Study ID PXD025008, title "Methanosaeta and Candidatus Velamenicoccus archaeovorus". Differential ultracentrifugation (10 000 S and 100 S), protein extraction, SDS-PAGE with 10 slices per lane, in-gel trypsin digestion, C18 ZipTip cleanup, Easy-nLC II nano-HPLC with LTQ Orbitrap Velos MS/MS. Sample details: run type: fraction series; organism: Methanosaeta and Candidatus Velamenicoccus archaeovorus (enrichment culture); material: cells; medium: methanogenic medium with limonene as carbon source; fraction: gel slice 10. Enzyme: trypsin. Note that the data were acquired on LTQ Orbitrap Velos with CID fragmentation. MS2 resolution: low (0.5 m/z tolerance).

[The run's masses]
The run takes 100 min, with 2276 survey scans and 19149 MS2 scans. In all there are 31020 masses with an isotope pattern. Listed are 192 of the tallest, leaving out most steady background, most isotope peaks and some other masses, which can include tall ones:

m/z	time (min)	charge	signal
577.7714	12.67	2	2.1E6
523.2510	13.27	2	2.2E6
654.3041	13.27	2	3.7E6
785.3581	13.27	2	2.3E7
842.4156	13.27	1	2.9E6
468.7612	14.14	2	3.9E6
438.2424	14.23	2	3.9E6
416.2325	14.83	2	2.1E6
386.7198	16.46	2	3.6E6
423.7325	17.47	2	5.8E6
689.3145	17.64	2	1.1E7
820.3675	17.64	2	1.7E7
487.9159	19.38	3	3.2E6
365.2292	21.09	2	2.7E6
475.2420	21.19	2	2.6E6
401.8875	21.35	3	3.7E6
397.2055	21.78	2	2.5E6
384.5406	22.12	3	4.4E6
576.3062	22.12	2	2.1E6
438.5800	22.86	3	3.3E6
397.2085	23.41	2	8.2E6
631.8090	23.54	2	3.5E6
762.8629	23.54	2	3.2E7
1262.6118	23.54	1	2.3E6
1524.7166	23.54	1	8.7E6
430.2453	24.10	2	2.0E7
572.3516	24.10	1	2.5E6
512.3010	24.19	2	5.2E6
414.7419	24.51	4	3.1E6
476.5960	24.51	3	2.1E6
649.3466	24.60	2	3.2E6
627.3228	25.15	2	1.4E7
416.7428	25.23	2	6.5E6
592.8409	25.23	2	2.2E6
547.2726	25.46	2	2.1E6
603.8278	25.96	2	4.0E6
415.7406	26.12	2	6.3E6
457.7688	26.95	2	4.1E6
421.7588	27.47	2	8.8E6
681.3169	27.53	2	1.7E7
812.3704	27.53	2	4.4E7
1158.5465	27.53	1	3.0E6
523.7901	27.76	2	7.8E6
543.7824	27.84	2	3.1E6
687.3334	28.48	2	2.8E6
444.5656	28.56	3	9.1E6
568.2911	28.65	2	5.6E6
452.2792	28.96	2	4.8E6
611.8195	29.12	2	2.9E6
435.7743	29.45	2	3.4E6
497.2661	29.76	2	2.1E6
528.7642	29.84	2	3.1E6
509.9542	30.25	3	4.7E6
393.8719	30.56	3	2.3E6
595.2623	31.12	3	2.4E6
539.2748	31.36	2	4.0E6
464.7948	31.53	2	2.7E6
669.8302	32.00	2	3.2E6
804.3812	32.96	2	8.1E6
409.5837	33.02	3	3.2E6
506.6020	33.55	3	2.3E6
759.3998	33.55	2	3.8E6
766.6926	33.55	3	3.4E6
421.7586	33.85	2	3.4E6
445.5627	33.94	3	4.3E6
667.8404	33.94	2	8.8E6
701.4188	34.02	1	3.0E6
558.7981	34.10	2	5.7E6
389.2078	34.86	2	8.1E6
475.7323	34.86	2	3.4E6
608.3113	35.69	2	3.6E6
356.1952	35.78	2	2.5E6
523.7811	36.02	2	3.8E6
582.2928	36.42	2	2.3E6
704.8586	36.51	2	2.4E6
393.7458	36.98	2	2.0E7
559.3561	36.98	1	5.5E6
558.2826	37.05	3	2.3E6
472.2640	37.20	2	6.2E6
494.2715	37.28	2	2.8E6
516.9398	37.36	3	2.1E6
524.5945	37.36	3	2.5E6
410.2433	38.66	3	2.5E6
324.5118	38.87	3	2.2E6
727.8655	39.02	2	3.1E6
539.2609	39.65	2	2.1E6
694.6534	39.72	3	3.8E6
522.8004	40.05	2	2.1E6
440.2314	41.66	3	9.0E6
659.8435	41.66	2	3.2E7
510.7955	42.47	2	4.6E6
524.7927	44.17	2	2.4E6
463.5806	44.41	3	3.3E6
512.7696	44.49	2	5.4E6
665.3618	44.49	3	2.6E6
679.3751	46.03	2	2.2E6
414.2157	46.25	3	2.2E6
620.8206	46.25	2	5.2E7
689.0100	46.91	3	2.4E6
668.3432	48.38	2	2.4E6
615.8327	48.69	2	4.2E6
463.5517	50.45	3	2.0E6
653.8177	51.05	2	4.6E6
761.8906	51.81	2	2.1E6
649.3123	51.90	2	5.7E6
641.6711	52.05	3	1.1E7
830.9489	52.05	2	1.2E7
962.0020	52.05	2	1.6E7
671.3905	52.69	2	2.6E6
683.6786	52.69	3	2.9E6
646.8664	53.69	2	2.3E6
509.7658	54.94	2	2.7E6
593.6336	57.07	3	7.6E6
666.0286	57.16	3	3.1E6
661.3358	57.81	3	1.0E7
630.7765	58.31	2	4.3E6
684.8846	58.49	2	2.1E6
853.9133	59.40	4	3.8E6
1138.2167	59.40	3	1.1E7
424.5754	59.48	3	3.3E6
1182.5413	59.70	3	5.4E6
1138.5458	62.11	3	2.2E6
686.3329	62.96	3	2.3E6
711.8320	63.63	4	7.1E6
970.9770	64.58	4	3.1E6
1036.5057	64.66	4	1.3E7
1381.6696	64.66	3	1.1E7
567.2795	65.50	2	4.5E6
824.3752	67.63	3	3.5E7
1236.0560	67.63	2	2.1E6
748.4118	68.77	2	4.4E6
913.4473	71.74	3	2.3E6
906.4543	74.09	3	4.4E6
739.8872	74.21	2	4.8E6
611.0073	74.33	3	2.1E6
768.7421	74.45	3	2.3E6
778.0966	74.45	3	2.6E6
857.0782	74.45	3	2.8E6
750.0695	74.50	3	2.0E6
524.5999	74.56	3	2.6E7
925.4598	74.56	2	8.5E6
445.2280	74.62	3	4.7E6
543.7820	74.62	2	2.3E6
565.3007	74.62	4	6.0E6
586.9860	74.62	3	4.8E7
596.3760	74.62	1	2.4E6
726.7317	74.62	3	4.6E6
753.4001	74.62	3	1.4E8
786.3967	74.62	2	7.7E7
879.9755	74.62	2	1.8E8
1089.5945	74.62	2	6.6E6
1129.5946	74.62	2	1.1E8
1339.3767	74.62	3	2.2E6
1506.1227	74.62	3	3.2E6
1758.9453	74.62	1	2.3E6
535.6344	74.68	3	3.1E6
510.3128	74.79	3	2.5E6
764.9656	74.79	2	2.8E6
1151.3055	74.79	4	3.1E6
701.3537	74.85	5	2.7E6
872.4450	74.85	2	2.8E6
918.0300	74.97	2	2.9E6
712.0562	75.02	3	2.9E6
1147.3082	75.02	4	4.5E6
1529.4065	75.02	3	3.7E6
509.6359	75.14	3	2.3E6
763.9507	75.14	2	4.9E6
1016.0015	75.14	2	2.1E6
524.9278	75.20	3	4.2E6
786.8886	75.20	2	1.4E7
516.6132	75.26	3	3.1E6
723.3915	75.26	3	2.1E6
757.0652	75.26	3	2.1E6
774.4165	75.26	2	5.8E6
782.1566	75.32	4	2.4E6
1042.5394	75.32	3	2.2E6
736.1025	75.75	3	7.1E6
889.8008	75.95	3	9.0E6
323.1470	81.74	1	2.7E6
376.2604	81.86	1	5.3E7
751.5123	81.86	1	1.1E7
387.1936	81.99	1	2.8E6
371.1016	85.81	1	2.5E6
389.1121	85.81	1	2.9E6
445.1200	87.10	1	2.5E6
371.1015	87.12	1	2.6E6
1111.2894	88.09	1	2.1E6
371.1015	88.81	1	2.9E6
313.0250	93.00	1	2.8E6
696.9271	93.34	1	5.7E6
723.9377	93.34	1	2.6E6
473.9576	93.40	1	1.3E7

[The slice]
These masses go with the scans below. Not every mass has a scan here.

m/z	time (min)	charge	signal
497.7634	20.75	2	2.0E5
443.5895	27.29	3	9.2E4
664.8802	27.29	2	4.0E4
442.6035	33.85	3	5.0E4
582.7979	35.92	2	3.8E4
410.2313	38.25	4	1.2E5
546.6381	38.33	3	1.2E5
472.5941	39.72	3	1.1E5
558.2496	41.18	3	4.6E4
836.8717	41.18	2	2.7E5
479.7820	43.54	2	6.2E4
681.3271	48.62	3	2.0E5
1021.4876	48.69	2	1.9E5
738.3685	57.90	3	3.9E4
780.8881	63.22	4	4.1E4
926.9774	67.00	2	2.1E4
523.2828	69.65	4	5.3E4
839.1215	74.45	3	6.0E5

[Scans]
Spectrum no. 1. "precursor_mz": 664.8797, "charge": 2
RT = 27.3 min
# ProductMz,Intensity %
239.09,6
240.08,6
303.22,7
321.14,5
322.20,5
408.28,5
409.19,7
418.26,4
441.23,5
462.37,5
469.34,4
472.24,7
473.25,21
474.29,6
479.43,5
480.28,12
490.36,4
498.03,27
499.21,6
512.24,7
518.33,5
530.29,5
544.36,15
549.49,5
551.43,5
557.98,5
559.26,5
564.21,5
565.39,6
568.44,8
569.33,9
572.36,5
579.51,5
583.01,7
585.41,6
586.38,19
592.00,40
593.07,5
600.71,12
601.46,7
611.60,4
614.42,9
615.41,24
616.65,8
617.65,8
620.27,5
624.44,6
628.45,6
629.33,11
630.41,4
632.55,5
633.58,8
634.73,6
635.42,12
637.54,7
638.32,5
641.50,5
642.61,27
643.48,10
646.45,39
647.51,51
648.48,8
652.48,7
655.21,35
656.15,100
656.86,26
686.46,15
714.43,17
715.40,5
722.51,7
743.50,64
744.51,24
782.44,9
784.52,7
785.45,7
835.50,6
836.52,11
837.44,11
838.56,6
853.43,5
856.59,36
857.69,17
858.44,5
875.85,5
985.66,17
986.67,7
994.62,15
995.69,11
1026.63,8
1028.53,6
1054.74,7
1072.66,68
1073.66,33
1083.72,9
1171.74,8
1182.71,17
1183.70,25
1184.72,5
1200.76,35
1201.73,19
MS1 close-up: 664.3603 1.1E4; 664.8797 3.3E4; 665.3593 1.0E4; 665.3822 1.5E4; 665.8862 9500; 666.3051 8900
Candidate: KQSELGAAAGLGVK
Confidence: secure
Assigned peaks: 303.22: y3, 473.25: b4, 474.29: b4 isotope, 544.36: y6, 568.44: b5-H2O, 569.33: b5-NH3, 586.38: b5, 592.00: b13++ or y13-H2O++, 615.41: y7 or a6, 656.15: p-H2O++, 686.46: y8, 714.43: b7, 715.40: b7 isotope, 743.50: y9, 744.51: y9 isotope, 785.45: b8, 856.59: y10, 857.69: y10 isotope, 985.66: y11, 986.67: y11 isotope, 1026.63: b11, 1054.74: y12-H2O, 1072.66: y12, 1073.66: y12 isotope, 1083.72: b12, 1182.71: b13, 1183.70: y13-NH3, 1184.72: y13-NH3 isotope, 1200.76: y13, 1201.73: y13 isotope

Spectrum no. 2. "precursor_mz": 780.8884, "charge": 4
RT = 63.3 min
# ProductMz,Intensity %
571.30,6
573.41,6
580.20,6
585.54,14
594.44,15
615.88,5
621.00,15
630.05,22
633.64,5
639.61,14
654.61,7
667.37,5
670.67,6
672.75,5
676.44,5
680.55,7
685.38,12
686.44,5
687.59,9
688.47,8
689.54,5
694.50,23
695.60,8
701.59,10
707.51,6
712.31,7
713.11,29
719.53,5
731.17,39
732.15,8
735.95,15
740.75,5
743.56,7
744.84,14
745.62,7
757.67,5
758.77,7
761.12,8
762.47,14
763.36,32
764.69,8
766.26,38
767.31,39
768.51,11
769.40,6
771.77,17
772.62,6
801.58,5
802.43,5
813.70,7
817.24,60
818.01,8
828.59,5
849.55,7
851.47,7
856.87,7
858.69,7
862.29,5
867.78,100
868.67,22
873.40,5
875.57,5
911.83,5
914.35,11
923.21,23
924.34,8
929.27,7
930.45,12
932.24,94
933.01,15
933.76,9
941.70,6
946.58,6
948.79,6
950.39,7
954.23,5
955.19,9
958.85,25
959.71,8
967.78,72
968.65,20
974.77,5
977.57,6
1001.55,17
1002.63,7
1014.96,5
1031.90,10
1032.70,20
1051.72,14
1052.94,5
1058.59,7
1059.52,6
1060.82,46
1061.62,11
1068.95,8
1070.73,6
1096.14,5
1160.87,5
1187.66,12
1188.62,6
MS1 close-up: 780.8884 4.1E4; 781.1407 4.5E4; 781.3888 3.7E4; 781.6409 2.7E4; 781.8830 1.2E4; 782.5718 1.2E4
Candidate: LKEAETEEAGEAETTASSVIEAEEEVIKK
Confidence: secure
Assigned peaks: 571.30: b5, 594.44: b11++ or y10++, 630.05: b12++, 687.59: y12++, 694.50: b13++, 731.17: y21+++ or y13++, 735.95: b14-H2O++, 744.84: b14++, 766.26: y14++, 817.24: y15++ or y23+++, 867.78: y16++, 930.45: b8, 932.24: y17++, 967.78: y18++ or b19++, 1001.55: b9, 1002.63: b9 isotope, 1031.90: y19++, 1058.59: b10, 1060.82: y20++, 1187.66: y10

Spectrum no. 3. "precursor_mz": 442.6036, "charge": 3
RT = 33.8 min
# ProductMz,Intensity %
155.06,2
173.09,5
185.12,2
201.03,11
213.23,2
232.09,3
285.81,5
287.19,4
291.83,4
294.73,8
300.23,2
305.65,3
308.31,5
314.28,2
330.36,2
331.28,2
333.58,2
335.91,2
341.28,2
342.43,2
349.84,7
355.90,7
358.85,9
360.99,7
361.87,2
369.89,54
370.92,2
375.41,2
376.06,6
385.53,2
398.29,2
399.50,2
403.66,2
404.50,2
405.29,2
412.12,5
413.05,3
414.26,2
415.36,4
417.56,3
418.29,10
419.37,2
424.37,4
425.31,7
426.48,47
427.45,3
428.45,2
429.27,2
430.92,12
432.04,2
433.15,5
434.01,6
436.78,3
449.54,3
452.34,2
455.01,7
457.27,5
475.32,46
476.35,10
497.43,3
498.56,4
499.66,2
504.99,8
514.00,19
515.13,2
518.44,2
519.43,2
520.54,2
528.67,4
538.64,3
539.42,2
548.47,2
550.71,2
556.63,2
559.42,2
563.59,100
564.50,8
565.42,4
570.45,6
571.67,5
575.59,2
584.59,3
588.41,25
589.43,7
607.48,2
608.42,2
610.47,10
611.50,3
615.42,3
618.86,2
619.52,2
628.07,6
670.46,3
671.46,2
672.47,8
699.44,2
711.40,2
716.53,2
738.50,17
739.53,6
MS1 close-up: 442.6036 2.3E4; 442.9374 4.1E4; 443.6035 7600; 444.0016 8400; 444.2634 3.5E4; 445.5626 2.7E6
Candidate: TGKPLIQIGSVGR
Confidence: probable
Assigned peaks: 232.09: y2, 287.19: b3, 331.28: y3, 358.85: y7++, 369.89: b7++, 418.29: y4, 419.37: y4 isotope, 426.48: b8++, 457.27: y5-H2O, 475.32: y5, 476.35: y5 isotope, 497.43: b5, 588.41: y6, 589.43: y6 isotope, 610.47: b6, 611.50: b6 isotope, 738.50: b7, 739.53: b7 isotope

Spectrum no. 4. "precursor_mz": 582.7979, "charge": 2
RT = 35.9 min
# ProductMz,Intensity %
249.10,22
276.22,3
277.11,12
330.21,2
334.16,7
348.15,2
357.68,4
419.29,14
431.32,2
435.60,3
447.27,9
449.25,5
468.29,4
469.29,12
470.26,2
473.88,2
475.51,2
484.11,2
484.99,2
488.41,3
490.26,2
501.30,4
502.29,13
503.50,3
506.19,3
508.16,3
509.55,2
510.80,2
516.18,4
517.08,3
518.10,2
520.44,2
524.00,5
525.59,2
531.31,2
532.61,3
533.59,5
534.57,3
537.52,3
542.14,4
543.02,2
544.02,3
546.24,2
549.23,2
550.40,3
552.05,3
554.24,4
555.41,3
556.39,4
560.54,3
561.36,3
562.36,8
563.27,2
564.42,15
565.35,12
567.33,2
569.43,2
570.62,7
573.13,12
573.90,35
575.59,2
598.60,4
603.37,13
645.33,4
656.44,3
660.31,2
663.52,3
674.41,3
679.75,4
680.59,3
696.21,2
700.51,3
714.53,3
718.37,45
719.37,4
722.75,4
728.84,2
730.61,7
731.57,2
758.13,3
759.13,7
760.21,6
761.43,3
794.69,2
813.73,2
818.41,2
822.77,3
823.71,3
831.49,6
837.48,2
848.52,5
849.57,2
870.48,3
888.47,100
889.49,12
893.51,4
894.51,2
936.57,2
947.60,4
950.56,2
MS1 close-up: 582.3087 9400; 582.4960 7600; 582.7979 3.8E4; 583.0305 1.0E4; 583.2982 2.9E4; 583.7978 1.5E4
Candidate: YIGIDTPETR
Confidence: secure
Assigned peaks: 249.10: a2, 276.22: y2, 277.11: b2, 334.16: b3, 419.29: a4, 447.27: b4, 502.29: y4, 562.36: b5, 563.27: b5 isotope, 573.90: p-H2O++, 603.37: y5, 645.33: b6-H2O, 718.37: y6, 719.37: y6 isotope, 831.49: y7, 870.48: y8-H2O, 888.47: y8, 889.49: b8

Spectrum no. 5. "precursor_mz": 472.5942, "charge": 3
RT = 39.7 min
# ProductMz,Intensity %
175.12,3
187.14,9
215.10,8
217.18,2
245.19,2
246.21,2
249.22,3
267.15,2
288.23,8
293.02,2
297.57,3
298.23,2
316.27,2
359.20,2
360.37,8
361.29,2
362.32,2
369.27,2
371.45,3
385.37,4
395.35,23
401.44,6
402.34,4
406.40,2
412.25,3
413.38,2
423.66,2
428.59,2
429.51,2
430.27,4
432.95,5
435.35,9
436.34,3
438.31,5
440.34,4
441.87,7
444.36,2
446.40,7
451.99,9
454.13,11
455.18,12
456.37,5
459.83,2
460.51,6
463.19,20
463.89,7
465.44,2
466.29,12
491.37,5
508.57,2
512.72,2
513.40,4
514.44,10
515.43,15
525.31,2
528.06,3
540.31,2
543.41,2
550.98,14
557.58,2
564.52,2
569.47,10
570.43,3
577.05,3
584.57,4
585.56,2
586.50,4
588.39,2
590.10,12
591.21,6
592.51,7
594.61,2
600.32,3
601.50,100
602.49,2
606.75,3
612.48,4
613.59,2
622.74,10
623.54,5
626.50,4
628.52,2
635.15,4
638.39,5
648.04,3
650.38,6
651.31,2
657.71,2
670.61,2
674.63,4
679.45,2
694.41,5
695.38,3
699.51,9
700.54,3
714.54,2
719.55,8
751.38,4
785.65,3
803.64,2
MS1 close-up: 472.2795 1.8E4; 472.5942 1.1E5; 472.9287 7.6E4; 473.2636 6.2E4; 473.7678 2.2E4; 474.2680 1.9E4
Candidate: TLTAFYPPHIQK
Confidence: secure
Assigned peaks: 187.14: a2, 316.27: b3, 360.37: y6++, 550.98: y9++, 601.50: y10++, 719.55: y6

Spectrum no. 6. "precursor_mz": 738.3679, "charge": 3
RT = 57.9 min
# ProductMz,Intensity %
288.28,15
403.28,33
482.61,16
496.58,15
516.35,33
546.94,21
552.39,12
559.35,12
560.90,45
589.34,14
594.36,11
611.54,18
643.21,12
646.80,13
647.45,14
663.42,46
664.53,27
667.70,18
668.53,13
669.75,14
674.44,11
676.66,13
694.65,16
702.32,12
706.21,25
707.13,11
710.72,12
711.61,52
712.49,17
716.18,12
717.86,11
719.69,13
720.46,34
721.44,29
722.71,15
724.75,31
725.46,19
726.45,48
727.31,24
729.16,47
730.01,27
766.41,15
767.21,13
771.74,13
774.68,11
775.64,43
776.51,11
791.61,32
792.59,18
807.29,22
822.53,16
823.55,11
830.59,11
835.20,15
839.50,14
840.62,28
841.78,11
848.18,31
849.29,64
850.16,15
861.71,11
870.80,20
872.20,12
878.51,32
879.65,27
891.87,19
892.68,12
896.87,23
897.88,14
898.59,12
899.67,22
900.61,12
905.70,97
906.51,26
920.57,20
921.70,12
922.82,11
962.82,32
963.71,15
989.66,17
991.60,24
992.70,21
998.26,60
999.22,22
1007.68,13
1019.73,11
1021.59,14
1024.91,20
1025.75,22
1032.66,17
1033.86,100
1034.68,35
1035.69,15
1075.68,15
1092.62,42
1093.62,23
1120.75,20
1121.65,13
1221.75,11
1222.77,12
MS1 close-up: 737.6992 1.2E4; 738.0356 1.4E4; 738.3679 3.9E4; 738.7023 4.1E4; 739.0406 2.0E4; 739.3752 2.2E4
Candidate: SMINKGVSFEQM[Oxidation]AEELQKK
Confidence: outside chance
Assigned peaks: 403.28: y3, 516.35: y4, 560.90: y9++, 611.54: b11++, 720.46: b13++, 849.29: b15++, 905.70: b16++, 998.26: y17++, 1033.86: b18++

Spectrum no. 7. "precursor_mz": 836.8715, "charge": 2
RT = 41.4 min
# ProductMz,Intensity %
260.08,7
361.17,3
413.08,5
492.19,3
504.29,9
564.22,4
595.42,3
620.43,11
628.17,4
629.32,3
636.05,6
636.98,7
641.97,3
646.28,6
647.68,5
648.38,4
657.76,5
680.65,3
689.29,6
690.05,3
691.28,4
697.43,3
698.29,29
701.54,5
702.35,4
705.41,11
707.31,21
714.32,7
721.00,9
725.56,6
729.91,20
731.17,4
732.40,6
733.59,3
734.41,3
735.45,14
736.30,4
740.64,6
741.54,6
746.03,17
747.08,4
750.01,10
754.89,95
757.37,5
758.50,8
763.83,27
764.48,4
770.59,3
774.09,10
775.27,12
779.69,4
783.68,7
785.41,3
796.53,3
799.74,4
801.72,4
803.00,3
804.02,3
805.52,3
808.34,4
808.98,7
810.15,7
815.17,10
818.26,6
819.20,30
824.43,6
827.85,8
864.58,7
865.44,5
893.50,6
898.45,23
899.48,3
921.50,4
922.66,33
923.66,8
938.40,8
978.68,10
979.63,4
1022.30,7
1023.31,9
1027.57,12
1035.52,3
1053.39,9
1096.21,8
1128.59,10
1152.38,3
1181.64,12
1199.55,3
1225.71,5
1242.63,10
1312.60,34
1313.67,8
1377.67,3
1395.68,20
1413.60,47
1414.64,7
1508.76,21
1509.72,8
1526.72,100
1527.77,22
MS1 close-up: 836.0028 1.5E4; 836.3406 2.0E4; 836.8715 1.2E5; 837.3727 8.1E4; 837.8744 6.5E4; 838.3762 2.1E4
Candidate: DVSENTEYDKMTIQ
Confidence: secure
Assigned peaks: 260.08: y2, 361.17: y3, 492.19: y4, 620.43: y5, 646.28: b6, 707.31: b12++, 721.00: y12-H2O++, 729.91: y12++, 735.45: y6, 736.30: y6 isotope, 754.89: b13-H2O++, 757.37: b7-H2O, 763.83: b13++, 775.27: b7, 898.45: y7, 899.48: y7 isotope, 921.50: b8-NH3, 938.40: b8, 1027.57: y8, 1035.52: b9-H2O, 1053.39: b9, 1128.59: y9, 1181.64: b10, 1242.63: y10, 1312.60: b11, 1313.67: b11 isotope, 1395.68: b12-H2O, 1413.60: b12, 1414.64: b12 isotope, 1508.76: b13-H2O, 1526.72: b13, 1527.77: b13 isotope

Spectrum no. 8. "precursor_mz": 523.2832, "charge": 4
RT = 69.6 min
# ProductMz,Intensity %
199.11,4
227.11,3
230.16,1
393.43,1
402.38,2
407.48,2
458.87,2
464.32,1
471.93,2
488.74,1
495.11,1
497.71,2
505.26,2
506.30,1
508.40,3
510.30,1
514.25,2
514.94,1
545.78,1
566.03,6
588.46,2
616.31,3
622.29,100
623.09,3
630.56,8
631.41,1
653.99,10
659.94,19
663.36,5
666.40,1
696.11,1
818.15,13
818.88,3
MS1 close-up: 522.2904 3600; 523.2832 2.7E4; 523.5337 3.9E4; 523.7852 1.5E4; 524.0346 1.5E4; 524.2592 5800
Candidate: LLTKPFMEDVIHGVFSTR
Confidence: secure
Assigned peaks: 199.11: a2, 227.11: b2, 508.40: y9++, 566.03: y10++, 622.29: y16+++, 630.56: y11++, 653.99: y17-H2O+++, 659.94: y17+++, 818.15: y14++

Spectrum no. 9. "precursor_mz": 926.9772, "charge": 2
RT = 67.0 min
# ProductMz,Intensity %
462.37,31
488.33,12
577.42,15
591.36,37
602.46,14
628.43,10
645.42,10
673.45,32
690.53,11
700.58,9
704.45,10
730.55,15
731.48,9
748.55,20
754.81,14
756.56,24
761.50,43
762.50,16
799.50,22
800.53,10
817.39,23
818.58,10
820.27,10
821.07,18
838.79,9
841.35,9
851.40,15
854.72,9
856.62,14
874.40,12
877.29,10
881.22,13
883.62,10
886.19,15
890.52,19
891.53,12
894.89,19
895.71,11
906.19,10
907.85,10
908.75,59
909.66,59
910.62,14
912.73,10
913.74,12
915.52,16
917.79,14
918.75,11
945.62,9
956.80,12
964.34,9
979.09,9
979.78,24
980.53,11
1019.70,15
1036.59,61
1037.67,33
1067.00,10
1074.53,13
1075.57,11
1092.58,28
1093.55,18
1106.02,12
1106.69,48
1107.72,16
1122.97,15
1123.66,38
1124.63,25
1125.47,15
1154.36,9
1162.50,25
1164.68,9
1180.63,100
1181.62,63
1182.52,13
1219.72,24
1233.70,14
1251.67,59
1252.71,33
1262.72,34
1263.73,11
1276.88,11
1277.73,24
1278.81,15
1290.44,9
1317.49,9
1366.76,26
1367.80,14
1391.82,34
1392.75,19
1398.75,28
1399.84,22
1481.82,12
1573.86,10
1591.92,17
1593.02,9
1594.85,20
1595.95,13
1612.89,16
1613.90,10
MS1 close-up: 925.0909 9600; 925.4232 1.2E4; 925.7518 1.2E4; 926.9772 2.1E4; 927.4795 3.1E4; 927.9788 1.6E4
Candidate: VLELFAGSGAM[Oxidation]GLESLSR
Confidence: secure
Assigned peaks: 462.37: y4, 591.36: y5, 602.46: b5, 645.42: a6, 673.45: b6, 704.45: y6, 730.55: b7, 731.48: b7 isotope, 756.56: y15++, 761.50: y7, 762.50: y7 isotope, 799.50: b8-H2O, 800.53: b8-H2O isotope, 817.39: b8, 818.58: b8 isotope, 821.07: y16++, 856.62: b9-H2O, 890.52: y8-H2O, 945.62: b10, 1036.59: y10, 1037.67: y10 isotope, 1092.58: b11, 1093.55: b11 isotope, 1123.66: y11, 1124.63: y11 isotope, 1180.63: y12, 1181.62: y12 isotope, 1233.70: y13-H2O, 1251.67: y13, 1252.71: y13 isotope, 1262.72: b13, 1263.73: b13 isotope, 1391.82: b14, 1392.75: b14 isotope, 1398.75: y14, 1399.84: y14 isotope, 1573.86: b16-H2O, 1591.92: b16, 1593.02: b16 isotope

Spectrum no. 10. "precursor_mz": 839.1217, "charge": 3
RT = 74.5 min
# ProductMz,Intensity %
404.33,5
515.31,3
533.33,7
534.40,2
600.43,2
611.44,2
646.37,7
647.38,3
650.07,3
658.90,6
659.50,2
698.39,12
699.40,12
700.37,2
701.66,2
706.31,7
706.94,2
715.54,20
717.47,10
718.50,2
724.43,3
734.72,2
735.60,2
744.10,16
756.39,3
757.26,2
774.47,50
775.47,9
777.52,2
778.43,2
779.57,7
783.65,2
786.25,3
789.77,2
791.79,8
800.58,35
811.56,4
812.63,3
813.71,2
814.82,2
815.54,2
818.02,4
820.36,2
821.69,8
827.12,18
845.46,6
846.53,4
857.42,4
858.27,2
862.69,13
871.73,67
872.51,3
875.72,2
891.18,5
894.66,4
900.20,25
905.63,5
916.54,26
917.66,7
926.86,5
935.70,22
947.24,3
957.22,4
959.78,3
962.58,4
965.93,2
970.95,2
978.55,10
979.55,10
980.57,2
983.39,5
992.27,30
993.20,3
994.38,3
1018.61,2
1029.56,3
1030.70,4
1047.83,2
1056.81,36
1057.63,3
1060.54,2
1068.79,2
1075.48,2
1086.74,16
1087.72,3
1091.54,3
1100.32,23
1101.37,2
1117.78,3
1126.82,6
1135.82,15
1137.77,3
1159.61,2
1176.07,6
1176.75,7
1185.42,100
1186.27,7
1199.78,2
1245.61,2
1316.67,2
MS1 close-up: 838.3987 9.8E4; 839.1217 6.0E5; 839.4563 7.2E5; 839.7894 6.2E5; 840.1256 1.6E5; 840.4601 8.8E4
Candidate: TFDVSRPGVASQALGIAAGALESAVK
Confidence: secure
Assigned peaks: 404.33: y4, 533.33: y5, 534.40: y5 isotope, 600.43: y13++, 646.37: y6, 647.38: y6 isotope, 658.90: b13++, 715.54: b14++, 717.47: y7, 718.50: y7 isotope, 744.10: b15++, 774.47: y8, 791.79: b16-H2O++ or b16-NH3++, 800.58: b16++, 827.12: b17-H2O++, 845.46: y9, 862.69: b18-H2O++, 871.73: b18++, 900.20: b19++, 905.63: y20++, 916.54: y10, 917.66: y10 isotope, 935.70: b20++, 992.27: b21++, 1029.56: y11, 1030.70: b10, 1056.81: b22++, 1086.74: y12, 1087.72: y12 isotope, 1100.32: b23++, 1135.82: b24++, 1185.42: b25++, 1199.78: y13, 1316.67: b13

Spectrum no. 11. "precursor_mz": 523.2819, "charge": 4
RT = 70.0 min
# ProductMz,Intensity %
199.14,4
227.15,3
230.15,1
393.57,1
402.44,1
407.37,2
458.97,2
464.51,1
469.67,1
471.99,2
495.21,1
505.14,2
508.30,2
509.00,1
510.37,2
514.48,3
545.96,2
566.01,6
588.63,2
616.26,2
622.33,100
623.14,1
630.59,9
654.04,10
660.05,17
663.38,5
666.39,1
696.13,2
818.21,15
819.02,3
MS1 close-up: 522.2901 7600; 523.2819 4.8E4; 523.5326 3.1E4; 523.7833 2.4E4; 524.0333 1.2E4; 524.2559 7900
The same precursor as scan 8 and at about the same time. Recurring here: that scan's b2, y9++, y10++, y11++, y14++, y16+++ and y17+++.
Candidate: LLTKPFMEDVIHGVFSTR
Confidence: secure
Assigned peaks: 199.14: a2, 227.15: b2, 508.30: y9++, 566.01: y10++, 622.33: y16+++, 630.59: y11++, 654.04: y17-H2O+++ or y17-NH3+++, 660.05: y17+++, 818.21: y14++

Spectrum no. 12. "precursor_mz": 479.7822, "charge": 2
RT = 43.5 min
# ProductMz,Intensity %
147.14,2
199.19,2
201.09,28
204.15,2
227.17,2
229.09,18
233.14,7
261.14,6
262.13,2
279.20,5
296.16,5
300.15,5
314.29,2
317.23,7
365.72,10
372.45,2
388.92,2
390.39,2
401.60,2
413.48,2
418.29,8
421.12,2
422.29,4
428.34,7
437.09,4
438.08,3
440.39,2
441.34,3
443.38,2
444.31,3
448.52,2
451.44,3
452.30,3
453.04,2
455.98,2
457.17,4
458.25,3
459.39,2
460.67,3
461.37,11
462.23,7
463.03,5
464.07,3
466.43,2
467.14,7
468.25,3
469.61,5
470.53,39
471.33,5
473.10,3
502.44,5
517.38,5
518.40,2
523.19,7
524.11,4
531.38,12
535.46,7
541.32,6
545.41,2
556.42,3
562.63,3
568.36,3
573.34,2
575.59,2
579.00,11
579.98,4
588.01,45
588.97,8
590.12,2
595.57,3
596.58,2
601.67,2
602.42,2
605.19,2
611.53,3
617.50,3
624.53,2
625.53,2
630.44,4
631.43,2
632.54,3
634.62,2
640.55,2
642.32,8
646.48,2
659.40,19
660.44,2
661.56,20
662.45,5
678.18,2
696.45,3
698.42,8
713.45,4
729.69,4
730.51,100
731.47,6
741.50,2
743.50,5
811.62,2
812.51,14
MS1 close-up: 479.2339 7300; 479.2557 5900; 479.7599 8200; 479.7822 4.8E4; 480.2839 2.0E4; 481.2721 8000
Candidate: DIAQITGIK
Confidence: secure
Assigned peaks: 147.14: y1, 201.09: a2, 229.09: b2, 300.15: b3, 317.23: y3, 365.72: y7++, 418.29: y4, 470.53: p-H2O++, 531.38: y5, 541.32: b5, 642.32: b6, 659.40: y6, 660.44: y6 isotope, 713.45: y7-NH3, 730.51: y7, 731.47: y7 isotope, 812.51: b8

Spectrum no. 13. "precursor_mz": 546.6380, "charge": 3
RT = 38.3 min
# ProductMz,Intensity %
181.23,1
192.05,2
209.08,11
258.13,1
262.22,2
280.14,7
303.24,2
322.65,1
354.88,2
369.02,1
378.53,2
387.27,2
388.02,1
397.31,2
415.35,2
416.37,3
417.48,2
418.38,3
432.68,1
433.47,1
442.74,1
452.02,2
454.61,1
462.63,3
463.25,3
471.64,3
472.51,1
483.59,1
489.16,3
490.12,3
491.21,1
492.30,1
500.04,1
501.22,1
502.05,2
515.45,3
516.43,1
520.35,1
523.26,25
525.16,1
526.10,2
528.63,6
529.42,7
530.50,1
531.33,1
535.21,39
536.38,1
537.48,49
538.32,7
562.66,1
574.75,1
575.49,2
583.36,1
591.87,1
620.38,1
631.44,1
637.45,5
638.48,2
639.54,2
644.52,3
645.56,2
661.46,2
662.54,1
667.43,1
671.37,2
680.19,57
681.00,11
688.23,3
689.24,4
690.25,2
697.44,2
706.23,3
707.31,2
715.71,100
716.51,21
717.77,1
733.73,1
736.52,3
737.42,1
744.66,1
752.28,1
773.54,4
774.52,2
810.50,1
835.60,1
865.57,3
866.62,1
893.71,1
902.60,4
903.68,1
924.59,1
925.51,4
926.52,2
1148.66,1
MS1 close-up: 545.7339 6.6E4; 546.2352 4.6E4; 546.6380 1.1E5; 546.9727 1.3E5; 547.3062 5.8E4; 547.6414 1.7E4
Candidate: AHAPIFVEEEVIKR
Confidence: secure
Assigned peaks: 209.08: b2 or y3++, 280.14: b3, 387.27: y6++, 416.37: y3, 452.02: y7++, 515.45: y4, 516.43: y4 isotope, 523.26: y13+++, 637.45: b6, 638.48: b6 isotope, 644.52: y5, 645.56: y5 isotope, 680.19: y11++, 715.71: y12++, 736.52: b7, 737.42: b7 isotope, 773.54: y6, 774.52: y6 isotope, 865.57: b8, 866.62: b8 isotope, 902.60: y7, 903.68: y7 isotope

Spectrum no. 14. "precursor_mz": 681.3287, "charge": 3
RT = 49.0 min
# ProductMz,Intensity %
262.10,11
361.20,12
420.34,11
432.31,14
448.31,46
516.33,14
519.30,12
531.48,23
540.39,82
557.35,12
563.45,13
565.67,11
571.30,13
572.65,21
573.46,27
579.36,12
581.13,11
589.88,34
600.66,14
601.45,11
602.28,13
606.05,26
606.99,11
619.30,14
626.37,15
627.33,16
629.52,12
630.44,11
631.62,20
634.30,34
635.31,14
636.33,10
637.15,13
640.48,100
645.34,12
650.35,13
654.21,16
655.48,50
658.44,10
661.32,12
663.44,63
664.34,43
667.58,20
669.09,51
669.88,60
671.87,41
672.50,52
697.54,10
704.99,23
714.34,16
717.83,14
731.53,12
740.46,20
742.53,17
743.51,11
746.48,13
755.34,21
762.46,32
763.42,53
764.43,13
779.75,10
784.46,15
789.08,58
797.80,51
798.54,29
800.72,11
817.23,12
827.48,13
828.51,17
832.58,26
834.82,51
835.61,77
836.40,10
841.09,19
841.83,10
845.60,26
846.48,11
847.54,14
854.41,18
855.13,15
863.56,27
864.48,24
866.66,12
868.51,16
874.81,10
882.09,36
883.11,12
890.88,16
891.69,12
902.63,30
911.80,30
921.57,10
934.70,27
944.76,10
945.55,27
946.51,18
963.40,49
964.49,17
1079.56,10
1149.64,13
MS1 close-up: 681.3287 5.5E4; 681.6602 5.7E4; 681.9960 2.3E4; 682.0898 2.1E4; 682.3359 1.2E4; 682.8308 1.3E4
Candidate: GYNIDSLTVSETQDASVSR
Confidence: secure
Assigned peaks: 361.20: y3, 448.31: y4 or b4, 519.30: y5, 540.39: y10++, 589.88: y11++, 634.30: y6, 635.31: y6 isotope, 640.48: y12++, 650.35: b6, 704.99: b13++, 740.46: y14++, 762.46: y7, 763.42: b7, 764.43: b7 isotope, 789.08: b15-H2O++ or y15-H2O++, 797.80: y15++ or b15++, 854.41: y16++, 863.56: y8, 882.09: b17-H2O++, 911.80: y17++, 934.70: b18++, 945.55: b9-H2O, 946.51: b9-H2O isotope, 963.40: b9, 964.49: b9 isotope, 1079.56: y10

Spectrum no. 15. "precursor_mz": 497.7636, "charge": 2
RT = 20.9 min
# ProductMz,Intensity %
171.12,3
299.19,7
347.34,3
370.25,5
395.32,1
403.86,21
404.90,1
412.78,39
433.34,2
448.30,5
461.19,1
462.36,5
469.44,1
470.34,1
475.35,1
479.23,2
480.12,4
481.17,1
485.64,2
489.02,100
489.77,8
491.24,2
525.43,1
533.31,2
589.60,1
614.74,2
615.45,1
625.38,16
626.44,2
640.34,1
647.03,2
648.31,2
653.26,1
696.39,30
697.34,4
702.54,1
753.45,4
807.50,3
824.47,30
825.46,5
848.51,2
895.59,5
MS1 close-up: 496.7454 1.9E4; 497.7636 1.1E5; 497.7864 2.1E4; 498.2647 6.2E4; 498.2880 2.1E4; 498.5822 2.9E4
Candidate: VAQAYDSIK
Confidence: secure
Assigned peaks: 171.12: b2, 299.19: b3, 347.34: y3, 370.25: b4, 403.86: y7-H2O++, 412.78: y7++, 448.30: y8++, 462.36: y4, 489.02: p-H2O++, 533.31: b5, 625.38: y5, 626.44: y5 isotope, 648.31: b6, 696.39: y6, 697.34: y6 isotope, 807.50: y7-NH3, 824.47: y7, 825.46: y7 isotope, 848.51: b8, 895.59: y8

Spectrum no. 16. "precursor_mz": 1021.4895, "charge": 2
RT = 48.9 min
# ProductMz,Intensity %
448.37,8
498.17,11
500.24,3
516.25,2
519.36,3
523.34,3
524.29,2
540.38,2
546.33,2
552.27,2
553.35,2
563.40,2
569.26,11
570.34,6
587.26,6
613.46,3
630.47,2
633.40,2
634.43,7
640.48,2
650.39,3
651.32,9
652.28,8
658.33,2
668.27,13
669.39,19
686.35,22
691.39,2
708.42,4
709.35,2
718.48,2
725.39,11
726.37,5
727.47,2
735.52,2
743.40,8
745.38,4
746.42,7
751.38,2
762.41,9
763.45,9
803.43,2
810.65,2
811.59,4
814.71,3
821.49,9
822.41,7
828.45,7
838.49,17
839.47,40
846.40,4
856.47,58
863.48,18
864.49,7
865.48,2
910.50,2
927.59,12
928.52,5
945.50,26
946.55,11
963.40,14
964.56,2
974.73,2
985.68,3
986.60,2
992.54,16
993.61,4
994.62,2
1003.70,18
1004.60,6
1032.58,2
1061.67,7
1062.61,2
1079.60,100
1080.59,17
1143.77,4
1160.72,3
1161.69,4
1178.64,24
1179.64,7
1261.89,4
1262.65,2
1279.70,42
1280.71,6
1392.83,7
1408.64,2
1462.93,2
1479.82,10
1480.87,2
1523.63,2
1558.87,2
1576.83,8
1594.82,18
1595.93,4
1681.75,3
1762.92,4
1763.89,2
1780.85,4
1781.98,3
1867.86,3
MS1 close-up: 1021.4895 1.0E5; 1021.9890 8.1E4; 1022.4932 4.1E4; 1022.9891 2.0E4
The same neutral mass as scan 14, in a different charge state and at about the same time. Shared peaks include scan 14's b6, b7, y5, y6, y7, y8, y10 and y10++.
Candidate: GYNIDSLTVSETQDASVSR
Confidence: secure
Assigned peaks: 519.36: y5, 540.38: y10++, 546.33: b5-NH3, 634.43: y6, 650.39: b6, 746.42: b7-NH3, 762.41: y7, 763.45: b7, 863.48: y8, 864.49: b8, 865.48: b8 isotope, 945.50: b9-H2O, 992.54: y9, 993.61: y9 isotope, 1032.58: b10-H2O, 1079.60: y10, 1080.59: y10 isotope, 1160.72: y11-H2O, 1178.64: y11, 1179.64: b11, 1279.70: y12, 1280.71: b12, 1392.83: y13, 1479.82: y14, 1480.87: y14 isotope, 1594.82: y15 or b15, 1681.75: b16, 1762.92: b17-H2O, 1780.85: b17, 1781.98: b17 isotope, 1867.86: b18

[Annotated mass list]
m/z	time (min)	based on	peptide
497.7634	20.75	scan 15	VAQAYDSIK
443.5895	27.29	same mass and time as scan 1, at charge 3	KQSELGAAAGLGVK
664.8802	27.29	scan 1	KQSELGAAAGLGVK
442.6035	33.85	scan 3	TGKPLIQIGSVGR
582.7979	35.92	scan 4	YIGIDTPETR
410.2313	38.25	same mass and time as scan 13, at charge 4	AHAPIFVEEEVIKR
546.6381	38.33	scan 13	AHAPIFVEEEVIKR
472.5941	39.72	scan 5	TLTAFYPPHIQK
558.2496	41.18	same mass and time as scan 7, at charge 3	DVSENTEYDKMTIQ
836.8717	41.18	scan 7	DVSENTEYDKMTIQ
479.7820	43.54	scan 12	DIAQITGIK
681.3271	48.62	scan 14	GYNIDSLTVSETQDASVSR
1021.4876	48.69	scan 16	GYNIDSLTVSETQDASVSR
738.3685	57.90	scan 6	SMINKGVSFEQM[Oxidation]AEELQKK (only a guess)
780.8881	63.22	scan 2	LKEAETEEAGEAETTASSVIEAEEEVIKK
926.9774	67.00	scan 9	VLELFAGSGAM[Oxidation]GLESLSR
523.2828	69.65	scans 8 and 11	LLTKPFMEDVIHGVFSTR
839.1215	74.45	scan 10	TFDVSRPGVASQALGIAAGALESAVK